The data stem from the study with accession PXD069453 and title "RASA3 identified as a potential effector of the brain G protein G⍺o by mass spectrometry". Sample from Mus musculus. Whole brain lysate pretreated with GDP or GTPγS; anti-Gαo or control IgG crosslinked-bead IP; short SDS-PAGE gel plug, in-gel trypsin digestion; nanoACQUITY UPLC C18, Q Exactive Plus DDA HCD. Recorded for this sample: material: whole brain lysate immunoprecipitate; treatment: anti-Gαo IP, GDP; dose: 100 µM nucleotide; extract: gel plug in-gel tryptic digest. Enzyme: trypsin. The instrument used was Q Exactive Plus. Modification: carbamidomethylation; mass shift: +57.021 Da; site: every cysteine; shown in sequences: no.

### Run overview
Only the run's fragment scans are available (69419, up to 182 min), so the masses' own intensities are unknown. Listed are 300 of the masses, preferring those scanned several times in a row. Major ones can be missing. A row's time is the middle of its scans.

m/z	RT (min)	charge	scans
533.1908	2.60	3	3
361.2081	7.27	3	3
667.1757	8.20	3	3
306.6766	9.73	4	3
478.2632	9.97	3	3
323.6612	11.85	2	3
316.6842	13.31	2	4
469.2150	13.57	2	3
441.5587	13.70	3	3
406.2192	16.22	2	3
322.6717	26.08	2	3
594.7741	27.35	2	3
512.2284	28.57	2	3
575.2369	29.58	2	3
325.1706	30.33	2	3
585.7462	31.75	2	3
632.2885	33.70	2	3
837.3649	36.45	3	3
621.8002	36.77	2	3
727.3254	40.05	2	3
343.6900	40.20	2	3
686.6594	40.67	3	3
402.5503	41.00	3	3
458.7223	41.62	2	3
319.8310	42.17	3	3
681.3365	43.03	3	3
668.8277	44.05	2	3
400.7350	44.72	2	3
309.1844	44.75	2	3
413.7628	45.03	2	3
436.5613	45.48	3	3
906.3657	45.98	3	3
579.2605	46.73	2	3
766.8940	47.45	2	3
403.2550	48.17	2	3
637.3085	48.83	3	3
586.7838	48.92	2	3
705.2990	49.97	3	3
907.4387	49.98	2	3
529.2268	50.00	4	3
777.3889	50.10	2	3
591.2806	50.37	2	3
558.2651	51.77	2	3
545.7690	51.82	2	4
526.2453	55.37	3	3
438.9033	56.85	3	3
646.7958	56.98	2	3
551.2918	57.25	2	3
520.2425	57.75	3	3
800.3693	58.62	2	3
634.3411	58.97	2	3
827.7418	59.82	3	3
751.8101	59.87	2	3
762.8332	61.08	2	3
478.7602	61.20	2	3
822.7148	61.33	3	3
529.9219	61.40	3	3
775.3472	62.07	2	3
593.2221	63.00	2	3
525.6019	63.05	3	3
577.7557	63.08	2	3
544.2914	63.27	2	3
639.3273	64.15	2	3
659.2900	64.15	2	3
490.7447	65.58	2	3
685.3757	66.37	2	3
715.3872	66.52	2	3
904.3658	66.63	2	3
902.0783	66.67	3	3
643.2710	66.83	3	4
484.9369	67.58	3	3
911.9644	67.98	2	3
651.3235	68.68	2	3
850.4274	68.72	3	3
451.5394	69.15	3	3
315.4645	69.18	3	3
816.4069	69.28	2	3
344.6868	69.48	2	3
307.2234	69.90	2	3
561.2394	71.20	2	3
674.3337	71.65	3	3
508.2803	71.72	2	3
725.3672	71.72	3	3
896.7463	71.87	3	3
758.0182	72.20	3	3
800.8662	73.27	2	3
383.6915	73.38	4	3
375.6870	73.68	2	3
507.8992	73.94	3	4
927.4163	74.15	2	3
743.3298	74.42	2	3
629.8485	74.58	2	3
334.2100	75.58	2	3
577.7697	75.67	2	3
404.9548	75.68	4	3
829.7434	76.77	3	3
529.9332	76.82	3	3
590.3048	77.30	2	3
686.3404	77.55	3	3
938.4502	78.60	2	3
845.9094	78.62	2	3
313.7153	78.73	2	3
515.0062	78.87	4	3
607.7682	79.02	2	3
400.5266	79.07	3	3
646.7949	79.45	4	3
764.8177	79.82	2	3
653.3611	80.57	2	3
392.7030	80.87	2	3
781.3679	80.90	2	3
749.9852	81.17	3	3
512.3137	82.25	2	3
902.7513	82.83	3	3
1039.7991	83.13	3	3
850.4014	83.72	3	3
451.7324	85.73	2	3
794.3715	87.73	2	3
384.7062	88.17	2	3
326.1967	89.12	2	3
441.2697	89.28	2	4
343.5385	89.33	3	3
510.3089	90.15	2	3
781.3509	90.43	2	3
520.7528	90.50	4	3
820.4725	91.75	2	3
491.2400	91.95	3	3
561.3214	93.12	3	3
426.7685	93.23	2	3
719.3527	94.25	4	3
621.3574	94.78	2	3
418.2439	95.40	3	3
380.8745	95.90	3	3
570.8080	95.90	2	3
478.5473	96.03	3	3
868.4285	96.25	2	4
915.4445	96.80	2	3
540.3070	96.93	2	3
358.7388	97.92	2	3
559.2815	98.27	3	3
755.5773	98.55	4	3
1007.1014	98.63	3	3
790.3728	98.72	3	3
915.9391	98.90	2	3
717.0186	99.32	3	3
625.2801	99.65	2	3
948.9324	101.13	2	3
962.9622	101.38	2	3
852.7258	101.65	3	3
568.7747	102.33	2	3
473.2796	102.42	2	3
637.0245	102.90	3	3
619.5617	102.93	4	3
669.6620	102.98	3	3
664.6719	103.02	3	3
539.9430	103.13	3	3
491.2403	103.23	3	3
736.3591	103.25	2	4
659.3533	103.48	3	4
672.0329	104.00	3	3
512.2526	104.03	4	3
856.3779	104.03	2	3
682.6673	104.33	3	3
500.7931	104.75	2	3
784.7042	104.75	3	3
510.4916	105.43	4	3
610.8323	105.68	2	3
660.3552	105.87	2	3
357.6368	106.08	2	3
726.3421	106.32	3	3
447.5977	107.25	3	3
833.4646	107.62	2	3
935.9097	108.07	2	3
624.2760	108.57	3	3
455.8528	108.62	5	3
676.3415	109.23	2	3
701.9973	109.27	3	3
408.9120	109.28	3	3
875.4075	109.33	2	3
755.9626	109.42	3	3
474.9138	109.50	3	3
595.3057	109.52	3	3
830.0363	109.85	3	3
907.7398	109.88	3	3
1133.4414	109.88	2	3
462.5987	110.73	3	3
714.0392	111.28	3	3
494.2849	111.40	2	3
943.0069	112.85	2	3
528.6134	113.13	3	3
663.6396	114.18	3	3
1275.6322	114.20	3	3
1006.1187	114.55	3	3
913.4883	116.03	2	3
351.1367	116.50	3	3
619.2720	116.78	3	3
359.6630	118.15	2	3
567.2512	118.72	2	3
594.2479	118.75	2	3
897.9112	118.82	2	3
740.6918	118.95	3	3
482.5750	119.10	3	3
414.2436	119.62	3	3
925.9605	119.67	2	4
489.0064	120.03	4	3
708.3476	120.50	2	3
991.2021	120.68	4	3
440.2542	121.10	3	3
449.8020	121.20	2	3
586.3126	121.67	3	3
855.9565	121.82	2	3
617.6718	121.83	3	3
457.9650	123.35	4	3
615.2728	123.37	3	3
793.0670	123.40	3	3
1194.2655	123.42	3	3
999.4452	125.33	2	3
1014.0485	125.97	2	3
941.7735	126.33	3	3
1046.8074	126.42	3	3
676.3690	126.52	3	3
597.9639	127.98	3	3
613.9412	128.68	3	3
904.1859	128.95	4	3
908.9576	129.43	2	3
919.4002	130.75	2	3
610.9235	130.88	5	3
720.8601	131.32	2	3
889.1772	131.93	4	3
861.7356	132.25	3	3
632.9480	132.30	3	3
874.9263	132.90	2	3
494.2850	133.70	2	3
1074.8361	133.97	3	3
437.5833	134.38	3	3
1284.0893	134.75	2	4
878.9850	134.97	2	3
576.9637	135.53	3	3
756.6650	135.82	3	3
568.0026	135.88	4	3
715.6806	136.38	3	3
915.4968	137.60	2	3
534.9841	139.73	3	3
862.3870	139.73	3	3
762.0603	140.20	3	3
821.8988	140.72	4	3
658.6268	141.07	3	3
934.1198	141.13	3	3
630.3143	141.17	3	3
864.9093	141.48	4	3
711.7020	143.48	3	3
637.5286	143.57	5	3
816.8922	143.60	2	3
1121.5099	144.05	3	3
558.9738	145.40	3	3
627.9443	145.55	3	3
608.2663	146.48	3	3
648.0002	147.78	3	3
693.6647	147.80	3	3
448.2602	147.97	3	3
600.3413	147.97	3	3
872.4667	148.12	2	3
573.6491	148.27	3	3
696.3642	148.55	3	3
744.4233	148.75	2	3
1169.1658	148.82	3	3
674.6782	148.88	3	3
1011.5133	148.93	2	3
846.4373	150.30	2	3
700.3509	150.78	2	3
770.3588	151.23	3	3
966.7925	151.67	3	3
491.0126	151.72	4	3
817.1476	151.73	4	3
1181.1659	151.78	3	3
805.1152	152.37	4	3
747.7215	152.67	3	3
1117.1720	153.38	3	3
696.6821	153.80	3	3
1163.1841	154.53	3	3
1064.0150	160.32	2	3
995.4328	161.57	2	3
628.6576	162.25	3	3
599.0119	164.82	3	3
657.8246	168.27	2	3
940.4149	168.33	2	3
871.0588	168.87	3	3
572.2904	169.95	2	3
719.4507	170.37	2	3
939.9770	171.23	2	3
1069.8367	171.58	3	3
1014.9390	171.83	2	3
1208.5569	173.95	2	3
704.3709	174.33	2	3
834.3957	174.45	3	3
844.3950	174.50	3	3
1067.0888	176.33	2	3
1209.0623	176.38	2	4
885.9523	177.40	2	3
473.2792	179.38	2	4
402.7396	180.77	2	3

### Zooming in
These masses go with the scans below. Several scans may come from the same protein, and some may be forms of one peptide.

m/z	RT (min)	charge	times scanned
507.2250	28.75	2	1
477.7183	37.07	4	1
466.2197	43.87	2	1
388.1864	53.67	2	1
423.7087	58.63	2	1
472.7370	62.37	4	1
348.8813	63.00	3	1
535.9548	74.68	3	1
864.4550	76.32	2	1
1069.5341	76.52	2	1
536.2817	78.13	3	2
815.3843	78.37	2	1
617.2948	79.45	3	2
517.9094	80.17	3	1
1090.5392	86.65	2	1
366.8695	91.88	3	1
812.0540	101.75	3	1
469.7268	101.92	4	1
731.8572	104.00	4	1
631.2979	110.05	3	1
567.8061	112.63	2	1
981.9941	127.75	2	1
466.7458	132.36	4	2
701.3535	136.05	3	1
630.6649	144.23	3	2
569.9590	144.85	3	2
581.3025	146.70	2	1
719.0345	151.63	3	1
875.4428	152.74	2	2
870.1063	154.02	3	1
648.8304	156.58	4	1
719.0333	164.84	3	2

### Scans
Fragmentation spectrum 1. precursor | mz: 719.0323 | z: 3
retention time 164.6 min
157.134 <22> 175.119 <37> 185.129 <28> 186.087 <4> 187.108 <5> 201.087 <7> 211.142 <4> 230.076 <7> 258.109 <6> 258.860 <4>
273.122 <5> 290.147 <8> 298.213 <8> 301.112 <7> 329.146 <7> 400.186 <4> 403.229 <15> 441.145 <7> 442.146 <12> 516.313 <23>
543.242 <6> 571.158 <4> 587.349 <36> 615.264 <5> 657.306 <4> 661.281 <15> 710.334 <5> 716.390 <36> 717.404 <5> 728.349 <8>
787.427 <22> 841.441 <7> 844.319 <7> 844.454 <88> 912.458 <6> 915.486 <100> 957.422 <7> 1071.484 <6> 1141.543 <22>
Annotation: a2 (157.134), y1 (175.119), b2 (185.129), int(AN) (186.087), int(AE) (201.087), int(ND) (230.076), int(GAE) (258.109), y2-NH3 (273.122), y2 (290.147), b3 (298.213), int(AND) (301.112), int(NDV) (329.146), y3 (403.229), y4 (516.313), y5 (587.349), b7-H2O (710.334), y6 (716.390), b7 (728.349), y7 (787.427), b8 (841.441), y8 (844.454), b9 (912.458), y9 (915.486), b11 (1141.543)
Candidate: ALIN[+0.9840]ADELANDVAGAEALLDR
Confidence: good
Source protein: Spectrin alpha chain, non-erythrocytic 1 (Sptan1, P16546)

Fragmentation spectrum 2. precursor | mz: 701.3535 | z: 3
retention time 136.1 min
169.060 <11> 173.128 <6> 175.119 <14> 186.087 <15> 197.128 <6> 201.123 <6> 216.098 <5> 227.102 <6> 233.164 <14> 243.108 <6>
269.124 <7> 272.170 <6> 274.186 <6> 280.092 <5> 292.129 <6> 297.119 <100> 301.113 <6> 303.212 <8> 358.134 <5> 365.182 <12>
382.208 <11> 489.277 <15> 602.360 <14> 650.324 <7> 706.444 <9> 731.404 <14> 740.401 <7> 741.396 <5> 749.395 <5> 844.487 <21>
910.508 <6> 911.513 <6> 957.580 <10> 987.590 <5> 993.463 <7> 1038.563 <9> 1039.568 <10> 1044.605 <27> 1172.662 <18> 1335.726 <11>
Annotation: b2 (169.060), int(SL-CO) (173.128), y1 (175.119), int(GQ) (186.087), int(SL) (201.123), int(QS) (216.098), int(NQ) (243.108), a3 (269.124), b3-NH3 (280.092), int(QY) (292.129), b3 (297.119), y2 (303.212), int(DNQ) (358.134), y4 (489.277), y5 (602.360), y6 (731.404), y7 (844.487), y8 (957.580), y9 (1044.605), y10 (1172.662), y11 (1335.726)
Candidate: [-17.0265]-QGQIDNQYQSLLELGEKR
Confidence: firm
Source protein: a variant or close relative of Spectrin alpha chain, non-erythrocytic 1 (Sptan1, P16546)

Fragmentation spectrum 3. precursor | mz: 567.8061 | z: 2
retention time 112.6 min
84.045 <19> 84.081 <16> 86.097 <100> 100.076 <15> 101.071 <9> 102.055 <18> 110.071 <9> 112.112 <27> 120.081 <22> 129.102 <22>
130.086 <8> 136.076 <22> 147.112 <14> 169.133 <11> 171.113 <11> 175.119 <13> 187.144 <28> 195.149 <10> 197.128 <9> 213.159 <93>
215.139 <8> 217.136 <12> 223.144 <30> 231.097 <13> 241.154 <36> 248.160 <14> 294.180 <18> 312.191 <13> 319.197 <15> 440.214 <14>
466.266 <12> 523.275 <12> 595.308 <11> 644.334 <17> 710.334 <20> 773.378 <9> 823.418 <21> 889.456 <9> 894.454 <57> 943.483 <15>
Annotation: Imm-E-H2O (84.045), Imm-K-NH3 (84.081), Imm-L/I (86.097), Imm-E (102.055), a1 (112.112), Imm-F (120.081), y1-H2O (129.102), y1-NH3 (130.086), y1 (147.112), a2 (213.159), b2-H2O (223.144), b2 (241.154), y2 (248.160), b3-H2O (294.180), b3 (312.191), y3 (319.197), y4 (466.266), y5 (595.308), y6 (710.334), y7 (823.418), y8 (894.454)
Candidate: [+26.0157]-ITALDEFATK
Confidence: fair
Source protein: Spectrin alpha chain, non-erythrocytic 1 (Sptan1, P16546), if the peptide is right

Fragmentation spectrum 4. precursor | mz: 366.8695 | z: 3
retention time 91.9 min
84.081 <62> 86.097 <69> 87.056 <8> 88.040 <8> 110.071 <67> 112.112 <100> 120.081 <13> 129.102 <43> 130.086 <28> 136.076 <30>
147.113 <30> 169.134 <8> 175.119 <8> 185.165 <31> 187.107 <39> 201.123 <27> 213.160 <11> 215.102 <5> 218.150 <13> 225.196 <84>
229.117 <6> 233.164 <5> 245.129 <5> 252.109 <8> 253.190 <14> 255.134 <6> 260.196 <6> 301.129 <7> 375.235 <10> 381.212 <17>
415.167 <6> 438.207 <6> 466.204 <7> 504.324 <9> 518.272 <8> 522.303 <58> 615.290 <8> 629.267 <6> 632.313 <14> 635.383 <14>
Annotation: Imm-K-NH3 (84.081), Imm-L/I (86.097), Imm-N (87.056), Imm-D (88.040), Imm-H (110.071), a1 (112.112), y1-H2O (129.102), y1-NH3 (130.086), Imm-Y (136.076), y1 (147.113), int(DV-CO) (187.107), y2-NH3 (201.123), int(DV) (215.102), y2 (218.150), a2 (225.196), int(ID) (229.117), int(NH) (252.109), b2 (253.190), int(HY) (301.129), y3 (381.212), int(DVNH) (466.204), y4 (518.272), y5-NH3 (615.290), y5 (632.313)
Candidate: [+26.0157]-LIDVNHYAK
Confidence: good
Source protein: Spectrin alpha chain, non-erythrocytic 1 (Sptan1, P16546)

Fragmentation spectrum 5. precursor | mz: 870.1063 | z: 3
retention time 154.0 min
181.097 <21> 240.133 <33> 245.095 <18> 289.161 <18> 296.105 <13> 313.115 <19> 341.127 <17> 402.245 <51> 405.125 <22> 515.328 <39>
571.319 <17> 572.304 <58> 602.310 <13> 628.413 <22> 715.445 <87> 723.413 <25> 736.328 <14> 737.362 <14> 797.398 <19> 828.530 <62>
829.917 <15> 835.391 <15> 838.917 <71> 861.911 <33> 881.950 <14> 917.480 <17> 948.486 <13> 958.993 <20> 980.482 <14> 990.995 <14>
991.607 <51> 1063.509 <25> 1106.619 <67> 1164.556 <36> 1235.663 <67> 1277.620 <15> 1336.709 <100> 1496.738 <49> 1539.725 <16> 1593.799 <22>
Annotation: b2-H2O (240.133), y13²⁺ (723.413), y15-NH3²⁺ (829.917), y16²⁺ (881.950), y17²⁺ (917.480), y18-CH4SO²⁺ (958.993), y18²⁺ (990.995)
Candidate: EKEQLM[+15.9949]ASDDFGRDLASVQALLR
Confidence: tentative
Source protein: Spectrin alpha chain, non-erythrocytic 1 (Sptan1, P16546), if the peptide is right

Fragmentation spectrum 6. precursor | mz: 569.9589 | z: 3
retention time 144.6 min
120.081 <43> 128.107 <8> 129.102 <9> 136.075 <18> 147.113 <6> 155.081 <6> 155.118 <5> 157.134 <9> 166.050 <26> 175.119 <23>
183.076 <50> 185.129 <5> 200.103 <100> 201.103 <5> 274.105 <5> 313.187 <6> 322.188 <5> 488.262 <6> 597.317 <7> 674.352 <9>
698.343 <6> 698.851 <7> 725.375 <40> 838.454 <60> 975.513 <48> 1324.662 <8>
Annotation: Imm-F (120.081), int(LA-CO) (157.134), y1 (175.119), b2-NH3 (183.076), int(LA) (185.129), b2 (200.103), int(ADS) (274.105), b3 (313.187), y2 (322.188), y7²⁺ (488.262), y4 (597.317), y11²⁺ (698.343), y11²⁺+i (698.851), y5 (725.375), y6 (838.454), y7 (975.513)
Candidate: AQLADSFHLQQFFR
Confidence: firm
Source protein: Spectrin alpha chain, non-erythrocytic 1 (Sptan1, P16546)

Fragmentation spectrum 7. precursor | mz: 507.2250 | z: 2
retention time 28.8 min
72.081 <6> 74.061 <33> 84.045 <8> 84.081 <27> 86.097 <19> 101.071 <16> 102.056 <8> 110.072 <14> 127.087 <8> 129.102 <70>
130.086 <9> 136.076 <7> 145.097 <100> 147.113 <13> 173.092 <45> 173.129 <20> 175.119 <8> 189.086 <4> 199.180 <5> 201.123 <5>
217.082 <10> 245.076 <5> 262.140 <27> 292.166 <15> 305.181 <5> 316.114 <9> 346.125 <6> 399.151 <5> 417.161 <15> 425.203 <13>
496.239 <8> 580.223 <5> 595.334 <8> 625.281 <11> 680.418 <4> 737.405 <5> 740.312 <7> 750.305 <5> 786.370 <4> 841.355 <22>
Annotation: a1 (74.061), Imm-E-H2O (84.045), Imm-K-NH3 (84.081), Imm-E (102.056), Imm-Y (136.076), a2 (145.097), b2 (173.092), int(TD-CO) (189.086), int(TD) (217.082), int(DE) (245.076), y2 (262.140), int(YK) (292.166), int(DEA) (316.114), int(TDE) (346.125), int(ATDE) (417.161), y3 (425.203), y4 (496.239), y5 (625.281), y6 (740.312), y7 (841.355)
Candidate: TATDEAYKD
Confidence: firm
Source protein: Spectrin alpha chain, non-erythrocytic 1 (Sptan1, P16546)

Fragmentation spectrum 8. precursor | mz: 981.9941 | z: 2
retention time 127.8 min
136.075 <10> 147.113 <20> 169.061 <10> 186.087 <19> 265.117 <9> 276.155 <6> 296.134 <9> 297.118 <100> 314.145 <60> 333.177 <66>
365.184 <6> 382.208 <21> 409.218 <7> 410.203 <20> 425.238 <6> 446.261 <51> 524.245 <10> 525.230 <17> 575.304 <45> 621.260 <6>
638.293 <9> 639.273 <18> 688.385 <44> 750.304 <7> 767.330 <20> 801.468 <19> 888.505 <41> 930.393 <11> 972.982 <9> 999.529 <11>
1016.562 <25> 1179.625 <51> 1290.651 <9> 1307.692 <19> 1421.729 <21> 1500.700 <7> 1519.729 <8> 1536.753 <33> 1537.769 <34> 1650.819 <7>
Annotation: Imm-Y (136.075), y1 (147.113), b2-NH3 (169.061), b2 (186.087), y2 (276.155), b3-H2O (296.134), b3-NH3 (297.118), b3 (314.145), y3 (333.177), b4-H2O (409.218), b4-NH3 (410.203), y4 (446.261), b5-H2O (524.245), b5-NH3 (525.230), y5 (575.304), b6-H2O (638.293), b6-NH3 (639.273), y6 (688.385), b7-NH3 (767.330), y7 (801.468), y8 (888.505), b8-NH3 (930.393), prec-H2O²⁺ (972.982), y9-NH3 (999.529), y9 (1016.562), y10 (1179.625), y11-NH3 (1290.651), y11 (1307.692), y12 (1421.729), b13-NH3 (1500.700), y13-NH3 (1519.729), y13 (1536.753), y13+i (1537.769)
Candidate: QGQIDNQYQSLLELGEK
Confidence: firm
Source protein: a variant or close relative of Spectrin alpha chain, non-erythrocytic 1 (Sptan1, P16546)

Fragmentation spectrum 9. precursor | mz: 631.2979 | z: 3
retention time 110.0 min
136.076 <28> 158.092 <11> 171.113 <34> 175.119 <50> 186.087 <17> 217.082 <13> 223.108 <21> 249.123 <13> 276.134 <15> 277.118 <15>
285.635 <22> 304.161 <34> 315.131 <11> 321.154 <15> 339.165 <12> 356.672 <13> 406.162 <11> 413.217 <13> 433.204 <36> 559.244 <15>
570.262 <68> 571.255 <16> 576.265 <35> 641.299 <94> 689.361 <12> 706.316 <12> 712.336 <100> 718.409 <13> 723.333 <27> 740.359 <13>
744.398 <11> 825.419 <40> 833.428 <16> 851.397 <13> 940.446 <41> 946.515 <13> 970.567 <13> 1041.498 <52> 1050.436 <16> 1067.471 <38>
Annotation: y1-NH3 (158.092), b1 (171.113), y1 (175.119), int(TD) (217.082), int(FE-CO) (249.123), int(FQ) (276.134), int(FE) (277.118), y4²⁺ (285.635), y2 (304.161), y5²⁺ (321.154), y6²⁺ (356.672), int(FEE) (406.162), y7²⁺ (413.217), y3 (433.204), b4-NH3 (559.244), y4 (570.262), b4 (576.265), y5 (641.299), y6 (712.336), b5 (723.333), y7 (825.419), b6 (851.397), y8 (940.446), y9 (1041.498), b8-NH3 (1050.436), b8 (1067.471)
Candidate: [+42.0106]-KFEEFQTDLAAHEER
Confidence: good
Source protein: Spectrin alpha chain, non-erythrocytic 1 (Sptan1, P16546)

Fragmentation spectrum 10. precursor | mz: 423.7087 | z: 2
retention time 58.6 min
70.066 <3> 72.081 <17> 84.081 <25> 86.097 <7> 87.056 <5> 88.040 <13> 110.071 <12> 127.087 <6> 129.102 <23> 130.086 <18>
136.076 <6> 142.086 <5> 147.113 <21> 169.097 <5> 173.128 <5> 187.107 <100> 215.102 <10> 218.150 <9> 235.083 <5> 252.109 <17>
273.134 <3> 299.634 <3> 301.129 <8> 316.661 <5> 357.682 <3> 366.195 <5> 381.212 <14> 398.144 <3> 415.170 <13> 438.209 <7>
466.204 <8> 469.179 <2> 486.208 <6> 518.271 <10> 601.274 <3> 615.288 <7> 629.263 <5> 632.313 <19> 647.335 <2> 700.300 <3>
Against scan 4, this peptide measures about 252.18 Da lighter. Shared peaks include that scan's y1, y2, y3, y4 and y5.
Annotation: Imm-V (72.081), Imm-K-NH3 (84.081), Imm-N (87.056), a1 (88.040), Imm-H (110.071), y1-H2O (129.102), y1-NH3 (130.086), Imm-Y (136.076), y1 (147.113), a2 (187.107), b2 (215.102), y2 (218.150), int(NH) (252.109), int(HY-CO) (273.134), int(HY) (301.129), y5²⁺ (316.661), y6-NH3²⁺ (357.682), y6²⁺ (366.195), y3 (381.212), int(NHY) (415.170), a4 (438.209), b4 (466.204), int(NHYA) (486.208), y4 (518.271), a5 (601.274), y5-NH3 (615.288), b5 (629.263), y5 (632.313), b6 (700.300)
Candidate: DVNHYAK
Confidence: firm
Source protein: Spectrin alpha chain, non-erythrocytic 1 (Sptan1, P16546)

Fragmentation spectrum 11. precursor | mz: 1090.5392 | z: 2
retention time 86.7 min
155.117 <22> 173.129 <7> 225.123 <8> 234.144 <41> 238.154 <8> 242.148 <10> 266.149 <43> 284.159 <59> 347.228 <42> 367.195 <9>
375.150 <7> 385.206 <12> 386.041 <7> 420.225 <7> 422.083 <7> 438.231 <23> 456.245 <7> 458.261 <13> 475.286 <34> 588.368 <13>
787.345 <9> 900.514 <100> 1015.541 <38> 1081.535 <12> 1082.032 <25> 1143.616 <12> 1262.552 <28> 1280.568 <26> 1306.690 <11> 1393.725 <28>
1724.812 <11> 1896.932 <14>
Annotation: y2 (234.144), int(IQ) (242.148), b2-H2O (266.149), b2 (284.159), y3 (347.228), b3-H2O (367.195), int(TASD) (375.150), b3 (385.206), b4-H2O (438.231), b4 (456.245), y4-NH3 (458.261), y4 (475.286), y5 (588.368), b7 (787.345), y8 (900.514), y9 (1015.541), prec-H2O²⁺ (1081.535), prec-NH3²⁺ (1082.032), y10 (1143.616), b11-H2O (1262.552), b11 (1280.568), y11 (1306.690), y12 (1393.725), y15 (1724.812), y17 (1896.932)
Candidate: [+42.0106]-LQTASDESYKDPTNIQLSK
Confidence: good
Source protein: a variant or close relative of Spectrin alpha chain, non-erythrocytic 1 (Sptan1, P16546)

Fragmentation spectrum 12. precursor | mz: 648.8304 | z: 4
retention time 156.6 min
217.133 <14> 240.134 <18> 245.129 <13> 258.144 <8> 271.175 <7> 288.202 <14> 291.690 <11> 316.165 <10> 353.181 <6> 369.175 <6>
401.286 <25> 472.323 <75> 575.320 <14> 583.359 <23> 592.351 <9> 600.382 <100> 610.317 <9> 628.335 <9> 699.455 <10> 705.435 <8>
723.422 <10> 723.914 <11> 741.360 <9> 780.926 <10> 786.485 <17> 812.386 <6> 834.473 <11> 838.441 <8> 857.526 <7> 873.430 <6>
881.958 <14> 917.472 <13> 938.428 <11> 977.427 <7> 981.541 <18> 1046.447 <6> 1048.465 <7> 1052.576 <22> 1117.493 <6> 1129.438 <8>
Annotation: b2-H2O (240.134), b2 (258.144), y2-NH3 (271.175), y2 (288.202), b3-H2O (369.175), y3 (401.286), y4 (472.323), y5-NH3 (583.359), y5 (600.382), b5-H2O (610.317), b5 (628.335), y6 (699.455), y13²⁺ (723.422), b6-H2O (741.360), y14²⁺ (780.926), y7 (786.485), b7-H2O (812.386), y15²⁺ (838.441), y8 (857.526), y16²⁺ (881.958), y17²⁺ (917.472), b17-H2O²⁺ (938.428)
Candidate: EKEQLMASDDFGRDLASVQALLR
Confidence: firm
Source protein: Spectrin alpha chain, non-erythrocytic 1 (Sptan1, P16546)
Probable co-eluting peptide: FPAFELGFLQK, charge 2, m/z 648.85; its peaks: b2 (245.129), b3 (316.165), y7 (834.473), y8 (981.541), y9 (1052.576)

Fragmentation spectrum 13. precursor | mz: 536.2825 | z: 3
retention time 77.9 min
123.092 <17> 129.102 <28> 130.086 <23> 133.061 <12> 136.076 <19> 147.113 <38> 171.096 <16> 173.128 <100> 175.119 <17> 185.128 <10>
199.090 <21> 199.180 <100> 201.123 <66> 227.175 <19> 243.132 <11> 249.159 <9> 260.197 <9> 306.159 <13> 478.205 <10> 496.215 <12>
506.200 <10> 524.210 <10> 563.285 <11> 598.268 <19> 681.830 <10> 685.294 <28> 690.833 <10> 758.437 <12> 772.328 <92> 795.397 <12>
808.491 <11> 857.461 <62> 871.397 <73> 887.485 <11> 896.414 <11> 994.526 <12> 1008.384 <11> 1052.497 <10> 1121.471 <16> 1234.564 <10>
Annotation: y1-H2O (129.102), y1-NH3 (130.086), y1 (147.113), a2 (199.180), b2 (227.175), y2 (260.197), int(Q[+0.9840]EQH) (524.210), int(PEEEL) (598.268), y11-H2O²⁺ (681.830), y11²⁺ (690.833), y7 (857.461), y8 (994.526), b10 (1234.564)
Candidate: LIQ[+0.9840]EQHPEEELIK
Confidence: tentative
Next best: LIQEQ[+0.9840]HPEEELIK, tentative
Source protein: Spectrin alpha chain, non-erythrocytic 1 (Sptan1, P16546)

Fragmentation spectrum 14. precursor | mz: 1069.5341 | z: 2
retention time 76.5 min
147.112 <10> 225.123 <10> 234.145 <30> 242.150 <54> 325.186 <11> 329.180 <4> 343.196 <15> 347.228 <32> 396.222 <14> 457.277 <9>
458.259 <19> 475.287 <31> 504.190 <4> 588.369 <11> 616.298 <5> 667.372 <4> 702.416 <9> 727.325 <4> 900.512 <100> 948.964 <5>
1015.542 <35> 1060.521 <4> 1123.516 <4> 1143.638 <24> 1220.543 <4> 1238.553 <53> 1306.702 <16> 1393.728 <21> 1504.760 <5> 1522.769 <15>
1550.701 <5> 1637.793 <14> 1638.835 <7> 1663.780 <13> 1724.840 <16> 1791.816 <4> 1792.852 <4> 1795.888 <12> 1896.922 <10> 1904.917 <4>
Compared with scan 11, the neutral mass is about 42.01 Da lighter. Shared peaks include that scan's y5, y8, y9, y10, y11, y12, y15 and y17. Shifted by that mass: scan 11's b2 to 242.150, b3 to 343.196, b11 to 1238.553.
Annotation: y1 (147.112), b2-NH3 (225.123), y2 (234.145), b2 (242.150), b3-H2O (325.186), int(TNI) (329.180), b3 (343.196), y3 (347.228), b4-H2O (396.222), y4-H2O (457.277), y4-NH3 (458.259), y4 (475.287), y5 (588.369), b6 (616.298), int(PTNIQL) (667.372), y6 (702.416), b7-H2O (727.325), y8 (900.512), y17²⁺ (948.964), y9 (1015.542), prec-H2O²⁺ (1060.521), b10 (1123.516), y10 (1143.638), b11-H2O (1220.543), b11 (1238.553), y11 (1306.702), y12 (1393.728), y13-H2O (1504.760), y13 (1522.769), b14 (1550.701), y14 (1637.793), b15 (1663.780), y15 (1724.840), b16 (1791.816), y16 (1795.888), y17 (1896.922), b17 (1904.917)
Candidate: LQTASDESYKDPTNIQLSK
Confidence: firm
Source protein: a variant or close relative of Spectrin alpha chain, non-erythrocytic 1 (Sptan1, P16546)

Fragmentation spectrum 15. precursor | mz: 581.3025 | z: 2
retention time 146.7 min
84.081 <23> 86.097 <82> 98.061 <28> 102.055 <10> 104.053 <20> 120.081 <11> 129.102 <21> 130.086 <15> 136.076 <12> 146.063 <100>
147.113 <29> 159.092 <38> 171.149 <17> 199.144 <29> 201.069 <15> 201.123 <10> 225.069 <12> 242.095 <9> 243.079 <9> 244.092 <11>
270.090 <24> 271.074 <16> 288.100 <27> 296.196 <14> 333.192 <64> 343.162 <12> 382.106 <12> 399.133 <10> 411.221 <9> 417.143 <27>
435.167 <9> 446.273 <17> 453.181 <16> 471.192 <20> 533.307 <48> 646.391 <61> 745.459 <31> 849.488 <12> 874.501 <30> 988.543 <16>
Annotation: Imm-K-NH3 (84.081), Imm-L/I (86.097), Imm-E (102.055), Imm-M (104.053), y1-H2O (129.102), y1-NH3 (130.086), a1 (146.063), y1 (147.113), Imm-W (159.092), int(IS) (201.123), int(NE) (244.092), b2-H2O (270.090), b2-NH3 (271.074), b2 (288.100), y2 (333.192), int(NEV) (343.162), b3-H2O (399.133), b3 (417.143), y3 (446.273), y4 (533.307), y5 (646.391), y6 (745.459), y7 (874.501), y8 (988.543)
Candidate: [+26.0157]-M[+15.9949]NEVISLWK
Confidence: good
Source protein: Spectrin alpha chain, non-erythrocytic 1 (Sptan1, P16546)

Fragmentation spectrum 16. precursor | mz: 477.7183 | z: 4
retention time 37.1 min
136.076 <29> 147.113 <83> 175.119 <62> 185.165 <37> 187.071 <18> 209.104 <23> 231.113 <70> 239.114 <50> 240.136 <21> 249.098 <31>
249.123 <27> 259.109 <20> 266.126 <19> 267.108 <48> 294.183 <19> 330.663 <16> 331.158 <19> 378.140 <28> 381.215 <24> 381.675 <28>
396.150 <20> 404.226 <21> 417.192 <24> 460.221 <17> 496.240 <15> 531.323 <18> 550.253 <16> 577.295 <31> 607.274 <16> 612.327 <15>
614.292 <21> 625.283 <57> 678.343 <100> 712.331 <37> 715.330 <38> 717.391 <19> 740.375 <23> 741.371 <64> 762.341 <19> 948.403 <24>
Annotation: y1 (147.113), a2 (239.114), b2-H2O (249.098), b2 (267.108), y2 (294.183), b5²⁺ (331.158), b3-H2O (378.140), y3 (381.215), y6²⁺ (381.675), b3 (396.150), y7²⁺ (417.192), y4 (496.240), y5-H2O (607.274), y5 (625.283), y6 (762.341), y8 (948.403)
Candidate: HQ[+0.9840]EHKGEIDAHEDSFK
Confidence: good
Source protein: Spectrin alpha chain, non-erythrocytic 1 (Sptan1, P16546)

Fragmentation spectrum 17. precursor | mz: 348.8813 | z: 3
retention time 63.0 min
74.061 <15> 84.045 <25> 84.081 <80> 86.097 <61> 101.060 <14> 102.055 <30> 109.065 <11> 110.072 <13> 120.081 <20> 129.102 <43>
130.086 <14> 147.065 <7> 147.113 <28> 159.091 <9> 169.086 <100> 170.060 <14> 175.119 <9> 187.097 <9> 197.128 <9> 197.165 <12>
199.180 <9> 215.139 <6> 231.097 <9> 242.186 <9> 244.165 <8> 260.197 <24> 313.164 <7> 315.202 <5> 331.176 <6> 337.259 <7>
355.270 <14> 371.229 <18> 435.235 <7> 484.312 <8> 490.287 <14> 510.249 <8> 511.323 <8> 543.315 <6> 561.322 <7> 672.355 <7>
Annotation: y1²⁺ (74.061), Imm-E-H2O (84.045), Imm-K-NH3 (84.081), Imm-L/I (86.097), Imm-E (102.055), y1-H2O (129.102), y1-NH3 (130.086), y1 (147.113), b2 (242.186), y2 (260.197), b3-H2O (337.259), b3 (355.270), y3-H2O (371.229), b4 (484.312), y4 (490.287), y5-H2O (543.315), y5 (561.322), y6-H2O (672.355)
Candidate: KLLEATELK
Confidence: firm
Source protein: Spectrin alpha chain, non-erythrocytic 1 (Sptan1, P16546)

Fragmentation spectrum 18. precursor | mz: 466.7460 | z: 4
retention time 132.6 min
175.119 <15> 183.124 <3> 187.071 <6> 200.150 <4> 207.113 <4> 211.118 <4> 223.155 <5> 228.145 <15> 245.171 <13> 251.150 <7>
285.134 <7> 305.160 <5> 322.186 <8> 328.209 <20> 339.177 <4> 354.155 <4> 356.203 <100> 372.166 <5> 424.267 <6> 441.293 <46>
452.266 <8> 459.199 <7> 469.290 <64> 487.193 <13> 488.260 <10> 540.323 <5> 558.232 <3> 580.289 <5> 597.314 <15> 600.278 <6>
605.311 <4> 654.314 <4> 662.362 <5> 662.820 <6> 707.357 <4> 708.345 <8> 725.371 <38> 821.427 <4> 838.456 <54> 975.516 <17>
Relative to scan 6, this peptide measures about 156.10 Da heavier. Shared peaks include that scan's y1, y2, y4, y5, y6, y7 and y7²⁺. Moved by the same mass: scan 6's b2 to 356.203 (b3 here), b3 to 469.290 (b4 here).
Annotation: y1 (175.119), int(AD) (187.071), a2 (200.150), b2-NH3 (211.118), int(HL-CO) (223.155), b2 (228.145), int(HL) (251.150), int(FH) (285.134), y2-NH3 (305.160), y2 (322.186), a3 (328.209), b3-NH3 (339.177), int(SFH-H2O) (354.155), b3 (356.203), int(SFH) (372.166), a4 (441.293), b4-NH3 (452.266), b4 (469.290), int(DSFH) (487.193), y7²⁺ (488.260), b5 (540.323), y4-NH3 (580.289), y4 (597.314), y9²⁺ (605.311), y10-NH3²⁺ (654.314), y10²⁺ (662.820), y5-NH3 (708.345), y5 (725.371), y6-NH3 (821.427), y6 (838.456), y7 (975.516)
Candidate: RAQLADSFHLQQFFR
Confidence: firm
Source protein: Spectrin alpha chain, non-erythrocytic 1 (Sptan1, P16546)

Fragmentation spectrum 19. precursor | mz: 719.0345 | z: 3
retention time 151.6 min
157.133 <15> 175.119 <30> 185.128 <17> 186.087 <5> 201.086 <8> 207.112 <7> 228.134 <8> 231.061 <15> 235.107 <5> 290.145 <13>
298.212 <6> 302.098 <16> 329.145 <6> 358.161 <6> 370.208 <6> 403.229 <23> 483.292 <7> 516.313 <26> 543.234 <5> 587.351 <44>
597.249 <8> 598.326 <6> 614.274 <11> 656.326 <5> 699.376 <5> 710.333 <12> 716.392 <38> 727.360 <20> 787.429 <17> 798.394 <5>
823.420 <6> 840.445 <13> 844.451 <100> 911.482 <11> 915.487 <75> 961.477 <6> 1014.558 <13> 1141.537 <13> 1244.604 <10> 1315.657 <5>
The same precursor as scan 1, but 13 min earlier. A modification may sit on another residue here, which would move the fragments between the two sites. The peaks in common include scan 1's y2, y3, y4, y5, y6, y7, y8 and y9.
Annotation: a2 (157.133), y1 (175.119), b2 (185.128), int(NA) (186.087), int(AE) (201.086), int(IN) (228.134), int(N[+0.9840]D) (231.061), y2 (290.145), b3 (298.212), int(AN[+0.9840]D) (302.098), int(AGAE) (329.145), int(DEL) (358.161), y3 (403.229), b5 (483.292), y4 (516.313), y5 (587.351), b7-NH3 (710.333), y6 (716.392), b7 (727.360), y7 (787.429), b8-NH3 (823.420), b8 (840.445), y8 (844.451), b9 (911.482), y9 (915.487), y10 (1014.558), b11 (1141.537), y12 (1244.604), y13 (1315.657)
Candidate: ALINADELAN[+0.9840]DVAGAEALLDR
Confidence: good
Source protein: Spectrin alpha chain, non-erythrocytic 1 (Sptan1, P16546)

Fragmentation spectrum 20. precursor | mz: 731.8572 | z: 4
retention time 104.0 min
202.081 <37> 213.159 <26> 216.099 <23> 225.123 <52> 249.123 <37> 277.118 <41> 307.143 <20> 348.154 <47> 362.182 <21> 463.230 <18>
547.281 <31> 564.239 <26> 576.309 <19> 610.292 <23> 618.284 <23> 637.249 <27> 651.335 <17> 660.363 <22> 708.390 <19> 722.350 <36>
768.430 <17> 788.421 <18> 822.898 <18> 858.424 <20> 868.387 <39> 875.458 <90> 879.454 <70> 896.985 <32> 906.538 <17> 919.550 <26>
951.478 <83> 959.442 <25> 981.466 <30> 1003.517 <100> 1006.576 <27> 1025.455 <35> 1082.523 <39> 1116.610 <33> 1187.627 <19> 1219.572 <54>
Annotation: y10²⁺ (547.281), y6 (651.335), y14²⁺ (822.898), y15²⁺ (858.424), y8 (879.454), b8 (1025.455)
Candidate: KFEEFQTDLAAHEERVN[+0.9840]EVSQFAAK
Confidence: fair
Source protein: Spectrin alpha chain, non-erythrocytic 1 (Sptan1, P16546), if the peptide is right

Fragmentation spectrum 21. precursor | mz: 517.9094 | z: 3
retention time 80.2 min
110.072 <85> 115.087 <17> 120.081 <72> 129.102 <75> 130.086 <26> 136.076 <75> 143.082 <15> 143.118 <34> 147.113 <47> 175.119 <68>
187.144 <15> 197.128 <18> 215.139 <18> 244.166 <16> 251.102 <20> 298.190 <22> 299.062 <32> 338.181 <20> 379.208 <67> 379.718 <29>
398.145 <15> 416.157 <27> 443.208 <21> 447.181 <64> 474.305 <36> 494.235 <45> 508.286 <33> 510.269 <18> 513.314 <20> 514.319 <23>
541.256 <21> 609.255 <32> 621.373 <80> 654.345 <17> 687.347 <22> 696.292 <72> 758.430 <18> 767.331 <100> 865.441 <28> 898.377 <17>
Annotation: Imm-F (120.081), y1 (175.119), y3 (379.208), y4 (494.235), b4 (541.256), y5 (609.255), b5 (654.345), y6 (696.292), y7 (767.331), y8 (898.377)
Candidate: [+26.0157]-EKEQLMASDDFGR
Confidence: tentative
Source protein: Spectrin alpha chain, non-erythrocytic 1 (Sptan1, P16546), if the peptide is right

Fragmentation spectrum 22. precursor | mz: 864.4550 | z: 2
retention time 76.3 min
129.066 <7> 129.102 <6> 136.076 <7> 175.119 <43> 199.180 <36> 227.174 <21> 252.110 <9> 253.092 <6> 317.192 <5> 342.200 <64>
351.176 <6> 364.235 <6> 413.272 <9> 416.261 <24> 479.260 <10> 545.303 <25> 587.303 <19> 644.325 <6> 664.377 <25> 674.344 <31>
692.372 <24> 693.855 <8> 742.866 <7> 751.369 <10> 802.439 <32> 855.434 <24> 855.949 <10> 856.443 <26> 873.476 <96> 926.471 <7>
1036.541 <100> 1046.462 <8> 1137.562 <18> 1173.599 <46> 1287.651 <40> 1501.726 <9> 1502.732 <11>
Annotation: Imm-Y (136.076), y1 (175.119), a2 (199.180), b2 (227.174), int(NH) (252.110), y3 (317.192), b3 (342.200), int(VNH) (351.176), y4 (416.261), y5 (545.303), y10²⁺ (587.303), y11²⁺ (644.325), a6 (664.377), y6 (674.344), b6 (692.372), y12²⁺ (693.855), y13²⁺ (751.369), y7 (802.439), b7 (855.434), prec-NH3²⁺ (855.949), y8-NH3 (856.443), y8 (873.476), b8 (926.471), y9 (1036.541), y10 (1173.599), y11 (1287.651), y13 (1501.726), y13+i (1502.732)
Candidate: LIDVNHYAKEEVAAR
Confidence: firm
Source protein: Spectrin alpha chain, non-erythrocytic 1 (Sptan1, P16546)

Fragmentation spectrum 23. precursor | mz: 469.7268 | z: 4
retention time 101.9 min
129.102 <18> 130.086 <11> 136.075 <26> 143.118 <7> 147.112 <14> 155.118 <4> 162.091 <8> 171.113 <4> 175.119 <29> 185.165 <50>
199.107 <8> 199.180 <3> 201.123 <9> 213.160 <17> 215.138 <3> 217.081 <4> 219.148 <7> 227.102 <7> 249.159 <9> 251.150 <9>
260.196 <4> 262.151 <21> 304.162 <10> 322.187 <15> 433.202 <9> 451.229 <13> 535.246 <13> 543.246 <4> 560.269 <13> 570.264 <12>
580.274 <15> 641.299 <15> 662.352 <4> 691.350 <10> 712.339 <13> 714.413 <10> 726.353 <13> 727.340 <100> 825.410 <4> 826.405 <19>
Against scan 9, this peptide measures about 15.99 Da lighter. The peaks in common include that scan's y1, y2, y3, y4, y5, y6 and y7. Moved by the same mass: scan 9's b1 to 155.118, b4 to 560.269.
Annotation: b1 (155.118), y1 (175.119), y2 (304.162), y3 (433.202), b4-NH3 (543.246), b4 (560.269), y4 (570.264), y5 (641.299), y6 (712.339), y7 (825.410)
Candidate: [+26.0157]-KFEEFQTDLAAHEER
Confidence: good
Source protein: Spectrin alpha chain, non-erythrocytic 1 (Sptan1, P16546)

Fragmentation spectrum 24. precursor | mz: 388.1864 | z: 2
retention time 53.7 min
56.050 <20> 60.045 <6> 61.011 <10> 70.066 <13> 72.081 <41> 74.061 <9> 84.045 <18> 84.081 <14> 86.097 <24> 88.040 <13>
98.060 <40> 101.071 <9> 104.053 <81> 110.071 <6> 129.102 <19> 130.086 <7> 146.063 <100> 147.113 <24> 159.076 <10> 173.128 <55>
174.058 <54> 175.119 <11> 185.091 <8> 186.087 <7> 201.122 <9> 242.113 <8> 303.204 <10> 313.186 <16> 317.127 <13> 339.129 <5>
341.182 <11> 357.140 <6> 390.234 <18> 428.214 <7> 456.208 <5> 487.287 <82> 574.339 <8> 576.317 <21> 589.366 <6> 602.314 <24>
Annotation: Imm-S (60.045), Imm-P (70.066), Imm-V (72.081), Imm-K-NH3 (84.081), Imm-D (88.040), Imm-M (104.053), y1-H2O (129.102), y1-NH3 (130.086), a1 (146.063), y1 (147.113), b1 (174.058), int(PS) (185.091), int(PSG) (242.113), y3 (303.204), int(PSGV) (341.182), int(DPSG) (357.140), y4 (390.234), y5 (487.287), y6 (602.314)
Candidate: [+42.0106]-MDPSGVK
Confidence: firm
Source protein: Spectrin alpha chain, non-erythrocytic 1 (Sptan1, P16546)

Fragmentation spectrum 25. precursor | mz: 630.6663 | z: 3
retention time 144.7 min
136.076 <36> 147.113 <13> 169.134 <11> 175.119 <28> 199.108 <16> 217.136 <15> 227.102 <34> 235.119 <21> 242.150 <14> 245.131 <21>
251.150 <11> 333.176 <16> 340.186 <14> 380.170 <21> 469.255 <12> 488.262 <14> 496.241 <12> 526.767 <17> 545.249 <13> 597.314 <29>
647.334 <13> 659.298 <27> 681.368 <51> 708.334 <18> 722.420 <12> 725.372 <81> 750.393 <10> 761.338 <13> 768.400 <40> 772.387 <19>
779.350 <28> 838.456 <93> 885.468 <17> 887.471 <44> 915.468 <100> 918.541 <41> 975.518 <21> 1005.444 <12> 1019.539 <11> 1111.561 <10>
Relative to scan 18, this peptide measures about 26.02 Da heavier. The peaks in common include that scan's y1, y4, y5, y6, y7 and y7²⁺.
Annotation: y1 (175.119), int(QL) (242.150), int(HL) (251.150), y3 (469.255), y7²⁺ (488.262), b9²⁺ (526.767), y4 (597.314), b11²⁺ (647.334), b6 (681.368), y5 (725.372), b7-H2O (750.393), b7 (768.400), y6 (838.456), a8 (887.471), b8 (915.468), y7 (975.518)
Candidate: [+26.0157]-RAQLADSFHLQQFFR
Confidence: tentative
Source protein: Spectrin alpha chain, non-erythrocytic 1 (Sptan1, P16546), if the peptide is right

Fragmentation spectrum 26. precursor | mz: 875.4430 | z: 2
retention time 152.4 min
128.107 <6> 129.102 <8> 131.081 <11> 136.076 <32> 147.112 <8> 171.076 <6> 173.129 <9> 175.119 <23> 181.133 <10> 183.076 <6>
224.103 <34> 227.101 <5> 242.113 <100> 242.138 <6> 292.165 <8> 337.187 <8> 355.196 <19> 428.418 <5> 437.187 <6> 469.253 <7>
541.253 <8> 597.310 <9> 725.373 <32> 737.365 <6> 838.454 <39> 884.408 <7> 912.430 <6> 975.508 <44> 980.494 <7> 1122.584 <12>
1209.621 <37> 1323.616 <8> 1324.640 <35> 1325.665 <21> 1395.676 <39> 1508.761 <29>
Against scan 6, the neutral mass is about 42.02 Da heavier. Shared peaks include that scan's y1, y4, y5, y6 and y7. Shifted by that mass: scan 6's b2 to 242.113, b3 to 355.196.
Annotation: y1 (175.119), b2-H2O (224.103), b2 (242.113), b3-H2O (337.187), b3 (355.196), y3 (469.253), b5 (541.253), y4 (597.310), y5 (725.373), y6 (838.454), b8 (912.430), y7 (975.508), y8 (1122.584), y9 (1209.621), y10 (1324.640), y11 (1395.676), y12 (1508.761)
Candidate: [+42.0106]-AQLADSFHLQQFFR
Confidence: fair
Source protein: Spectrin alpha chain, non-erythrocytic 1 (Sptan1, P16546), if the peptide is right

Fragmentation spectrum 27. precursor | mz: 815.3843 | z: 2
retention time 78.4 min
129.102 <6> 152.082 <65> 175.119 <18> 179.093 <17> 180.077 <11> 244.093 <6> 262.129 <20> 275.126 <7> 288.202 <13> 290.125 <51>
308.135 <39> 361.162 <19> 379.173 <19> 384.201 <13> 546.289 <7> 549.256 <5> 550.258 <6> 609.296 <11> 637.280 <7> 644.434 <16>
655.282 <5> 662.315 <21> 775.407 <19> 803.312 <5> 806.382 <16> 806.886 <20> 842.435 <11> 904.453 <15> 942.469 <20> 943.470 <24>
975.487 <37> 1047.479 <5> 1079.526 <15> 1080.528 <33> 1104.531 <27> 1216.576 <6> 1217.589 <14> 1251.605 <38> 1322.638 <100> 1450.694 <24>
Annotation: a1 (152.082), y1 (175.119), b1 (180.077), b2-H2O (290.125), b2 (308.135), b3-H2O (361.162), b3 (379.173), b5-H2O (637.280), b5 (655.282), y7 (775.407), prec-H2O²⁺ (806.382), prec-H2O²⁺+i (806.886), y8 (904.453), y9 (975.487), y10 (1104.531), y11 (1251.605), y12 (1322.638), y13 (1450.694)
Candidate: [+42.0106]-HQAFEAELSANQSR
Confidence: good
Source protein: Spectrin alpha chain, non-erythrocytic 1 (Sptan1, P16546)

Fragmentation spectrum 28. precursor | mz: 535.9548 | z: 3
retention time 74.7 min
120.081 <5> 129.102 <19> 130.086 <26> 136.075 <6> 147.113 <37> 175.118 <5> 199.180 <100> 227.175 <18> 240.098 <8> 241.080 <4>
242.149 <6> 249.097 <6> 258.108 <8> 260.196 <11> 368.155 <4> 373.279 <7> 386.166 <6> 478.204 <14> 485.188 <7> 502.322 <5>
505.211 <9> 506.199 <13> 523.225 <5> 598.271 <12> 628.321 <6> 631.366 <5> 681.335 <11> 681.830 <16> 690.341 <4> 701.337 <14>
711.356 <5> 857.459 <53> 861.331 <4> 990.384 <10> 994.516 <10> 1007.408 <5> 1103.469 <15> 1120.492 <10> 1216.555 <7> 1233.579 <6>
Annotation: y1-H2O (129.102), y1-NH3 (130.086), y1 (147.113), a2 (199.180), b2 (227.175), int(QE-H2O) (240.098), int(IQ) (242.149), int(QE) (258.108), y2 (260.196), int(QEQ-H2O) (368.155), y3 (373.279), int(QEQ) (386.166), int(PEEE) (485.188), y4 (502.322), int(QEQH) (523.225), int(PEEEL) (598.271), y5 (631.366), y11-H2O²⁺ (681.335), y11-NH3²⁺ (681.830), y11²⁺ (690.341), int(PEEELI) (711.356), y7 (857.459), y8 (994.516), b10-NH3 (1216.555), b10 (1233.579)
Candidate: LIQEQHPEEELIK
Confidence: firm
Source protein: Spectrin alpha chain, non-erythrocytic 1 (Sptan1, P16546)

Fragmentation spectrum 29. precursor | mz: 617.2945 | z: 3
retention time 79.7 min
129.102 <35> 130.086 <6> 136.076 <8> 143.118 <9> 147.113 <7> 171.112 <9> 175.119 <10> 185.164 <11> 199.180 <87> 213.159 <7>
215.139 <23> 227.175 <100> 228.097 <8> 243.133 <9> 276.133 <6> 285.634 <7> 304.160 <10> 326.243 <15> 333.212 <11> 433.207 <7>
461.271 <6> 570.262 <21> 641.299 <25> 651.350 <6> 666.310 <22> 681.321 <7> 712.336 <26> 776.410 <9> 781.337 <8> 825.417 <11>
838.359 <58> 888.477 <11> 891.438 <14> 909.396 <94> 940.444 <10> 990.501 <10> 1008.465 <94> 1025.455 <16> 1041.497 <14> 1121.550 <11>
Compared with scan 23, the neutral mass is about 26.02 Da lighter. Shared peaks include that scan's y1, y2, y3, y4, y5, y6 and y7.
Annotation: y1 (175.119), y4²⁺ (285.634), y2 (304.160), y3 (433.207), y4 (570.262), y5 (641.299), b5 (681.321), y6 (712.336), y7 (825.417), y8 (940.444), b8 (1025.455), y9 (1041.497)
Candidate: KFEEFQTDLAAHEER
Confidence: firm
Source protein: Spectrin alpha chain, non-erythrocytic 1 (Sptan1, P16546)

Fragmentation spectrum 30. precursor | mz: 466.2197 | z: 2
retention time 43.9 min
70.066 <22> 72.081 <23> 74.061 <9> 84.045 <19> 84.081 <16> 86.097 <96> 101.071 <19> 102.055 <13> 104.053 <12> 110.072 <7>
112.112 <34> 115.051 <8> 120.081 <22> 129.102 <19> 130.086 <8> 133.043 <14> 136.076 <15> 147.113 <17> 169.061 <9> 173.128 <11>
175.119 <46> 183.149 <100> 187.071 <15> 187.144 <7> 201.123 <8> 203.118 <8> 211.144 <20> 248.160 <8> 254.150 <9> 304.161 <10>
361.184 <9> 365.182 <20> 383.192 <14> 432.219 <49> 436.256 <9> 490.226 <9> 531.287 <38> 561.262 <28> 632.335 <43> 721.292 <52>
Annotation: a1 (70.066), Imm-E-H2O (84.045), Imm-L/I (86.097), Imm-E (102.055), Imm-C(cam) (133.043), y1 (175.119), a2 (183.149), int(AD) (187.071), b2 (211.144), y3 (361.184), y4 (490.226), y5 (561.262), y6 (721.292)
Candidate: [+26.0157]-ALCAEADR
Confidence: fair
Source protein: Spectrin alpha chain, non-erythrocytic 1 (Sptan1, P16546), if the peptide is right

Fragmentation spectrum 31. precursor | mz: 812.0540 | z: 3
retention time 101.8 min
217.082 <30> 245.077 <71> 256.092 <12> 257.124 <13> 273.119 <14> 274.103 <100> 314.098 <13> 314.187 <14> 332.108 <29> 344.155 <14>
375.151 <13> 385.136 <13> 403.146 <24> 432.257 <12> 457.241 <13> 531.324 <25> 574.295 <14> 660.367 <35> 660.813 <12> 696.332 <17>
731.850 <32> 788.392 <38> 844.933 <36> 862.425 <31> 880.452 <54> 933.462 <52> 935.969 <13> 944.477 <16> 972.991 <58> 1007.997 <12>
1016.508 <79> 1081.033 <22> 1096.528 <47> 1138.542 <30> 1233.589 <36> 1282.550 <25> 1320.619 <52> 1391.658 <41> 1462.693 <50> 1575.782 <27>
Annotation: int(ES) (217.082), int(DE) (245.077), b3-H2O (256.092), int(GQA) (257.124), int(SGQ) (273.119), b3 (274.103), int(DES-H2O) (314.098), int(DES) (332.108), int(SGQA) (344.155), a4 (375.151), b4-H2O (385.136), b4 (403.146), y3 (432.257), y4 (531.324), y5 (660.367), y11²⁺ (660.813), y12²⁺ (696.332), y13²⁺ (731.850), y14²⁺ (788.392), y15²⁺ (844.933), y7 (862.425), y16²⁺ (880.452), y8 (933.462), y17-NH3²⁺ (935.969), y17²⁺ (944.477), y18²⁺ (972.991), y19-NH3²⁺ (1007.997), y19²⁺ (1016.508), y20²⁺ (1081.033), y9 (1096.528), y21²⁺ (1138.542), y10 (1233.589), y11 (1320.619), y12 (1391.658), y13 (1462.693), y14 (1575.782)
Candidate: SADESGQALLAASHYASDEVREK
Confidence: firm
Source protein: Spectrin alpha chain, non-erythrocytic 1 (Sptan1, P16546)

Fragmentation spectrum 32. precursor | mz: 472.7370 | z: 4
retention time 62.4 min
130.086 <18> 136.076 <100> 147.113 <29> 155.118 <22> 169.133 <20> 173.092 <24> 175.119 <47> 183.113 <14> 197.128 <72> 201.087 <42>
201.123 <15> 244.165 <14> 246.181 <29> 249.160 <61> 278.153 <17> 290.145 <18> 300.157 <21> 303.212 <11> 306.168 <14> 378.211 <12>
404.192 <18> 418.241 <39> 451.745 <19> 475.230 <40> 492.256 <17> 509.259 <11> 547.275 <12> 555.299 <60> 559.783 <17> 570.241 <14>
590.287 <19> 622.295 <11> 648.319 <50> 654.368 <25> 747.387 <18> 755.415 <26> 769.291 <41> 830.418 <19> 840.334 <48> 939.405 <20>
Annotation: y1 (175.119), y4²⁺ (278.153), y2 (290.145), y6²⁺ (378.211), y3 (418.241), y7²⁺ (451.745), y8²⁺ (509.259), y4 (555.299), y9²⁺ (559.783), y5 (654.368), y6 (755.415)
Candidate: KHEVFETDFTVHKDR
Confidence: firm
Source protein: a variant or close relative of Spectrin alpha chain, non-erythrocytic 1 (Sptan1, P16546)

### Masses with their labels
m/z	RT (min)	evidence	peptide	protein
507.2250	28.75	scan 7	TATDEAYKD	Sptan1
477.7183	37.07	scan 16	HQ[+0.9840]EHKGEIDAHEDSFK	Sptan1
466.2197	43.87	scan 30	[+26.0157]-ALCAEADR (uncertain)	Sptan1, if the peptide is right
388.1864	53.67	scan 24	[+42.0106]-MDPSGVK	Sptan1
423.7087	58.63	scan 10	DVNHYAK	Sptan1
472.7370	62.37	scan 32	KHEVFETDFTVHKDR	a variant or close relative of Sptan1
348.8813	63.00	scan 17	KLLEATELK	Sptan1
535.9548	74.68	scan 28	LIQEQHPEEELIK	Sptan1
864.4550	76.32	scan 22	LIDVNHYAKEEVAAR	Sptan1
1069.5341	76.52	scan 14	LQTASDESYKDPTNIQLSK	a variant or close relative of Sptan1
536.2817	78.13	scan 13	LIQ[+0.9840]EQHPEEELIK (site uncertain)	Sptan1
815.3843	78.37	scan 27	[+42.0106]-HQAFEAELSANQSR	Sptan1
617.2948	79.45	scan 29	KFEEFQTDLAAHEER	Sptan1
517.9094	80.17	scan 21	[+26.0157]-EKEQLMASDDFGR (uncertain)	Sptan1, if the peptide is right
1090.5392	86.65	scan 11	[+42.0106]-LQTASDESYKDPTNIQLSK	a variant or close relative of Sptan1
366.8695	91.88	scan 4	[+26.0157]-LIDVNHYAK	Sptan1
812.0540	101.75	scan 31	SADESGQALLAASHYASDEVREK	Sptan1
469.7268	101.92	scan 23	[+26.0157]-KFEEFQTDLAAHEER	Sptan1
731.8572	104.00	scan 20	KFEEFQTDLAAHEERVN[+0.9840]EVSQFAAK (uncertain)	Sptan1, if the peptide is right
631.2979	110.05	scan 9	[+42.0106]-KFEEFQTDLAAHEER	Sptan1
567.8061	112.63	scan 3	[+26.0157]-ITALDEFATK (uncertain)	Sptan1, if the peptide is right
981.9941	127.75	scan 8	QGQIDNQYQSLLELGEK	a variant or close relative of Sptan1
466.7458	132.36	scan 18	RAQLADSFHLQQFFR	Sptan1
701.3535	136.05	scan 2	[-17.0265]-QGQIDNQYQSLLELGEKR	a variant or close relative of Sptan1
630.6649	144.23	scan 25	[+26.0157]-RAQLADSFHLQQFFR (uncertain)	Sptan1, if the peptide is right
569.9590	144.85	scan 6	AQLADSFHLQQFFR	Sptan1
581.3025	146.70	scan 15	[+26.0157]-M[+15.9949]NEVISLWK	Sptan1
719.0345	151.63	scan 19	ALINADELAN[+0.9840]DVAGAEALLDR	Sptan1
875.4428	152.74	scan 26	[+42.0106]-AQLADSFHLQQFFR (uncertain)	Sptan1, if the peptide is right
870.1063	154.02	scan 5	EKEQLM[+15.9949]ASDDFGRDLASVQALLR (uncertain)	Sptan1, if the peptide is right
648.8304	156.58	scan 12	EKEQLMASDDFGRDLASVQALLR	Sptan1
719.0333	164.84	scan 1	ALIN[+0.9840]ADELANDVAGAEALLDR	Sptan1

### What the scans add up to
- Scans 1, 2, 4, 6, 7, 8, 9, 10, 11, 12, 13, 14, 15, 16, 17, 18, 19, 22, 23, 24, 27, 28, 29, 31 and 32: 20 peptides of Spectrin alpha chain, non-erythrocytic 1 (Sptan1, P16546) or of its close relatives. Scans 3, 5, 20, 21, 25, 26 and 30 may belong here too.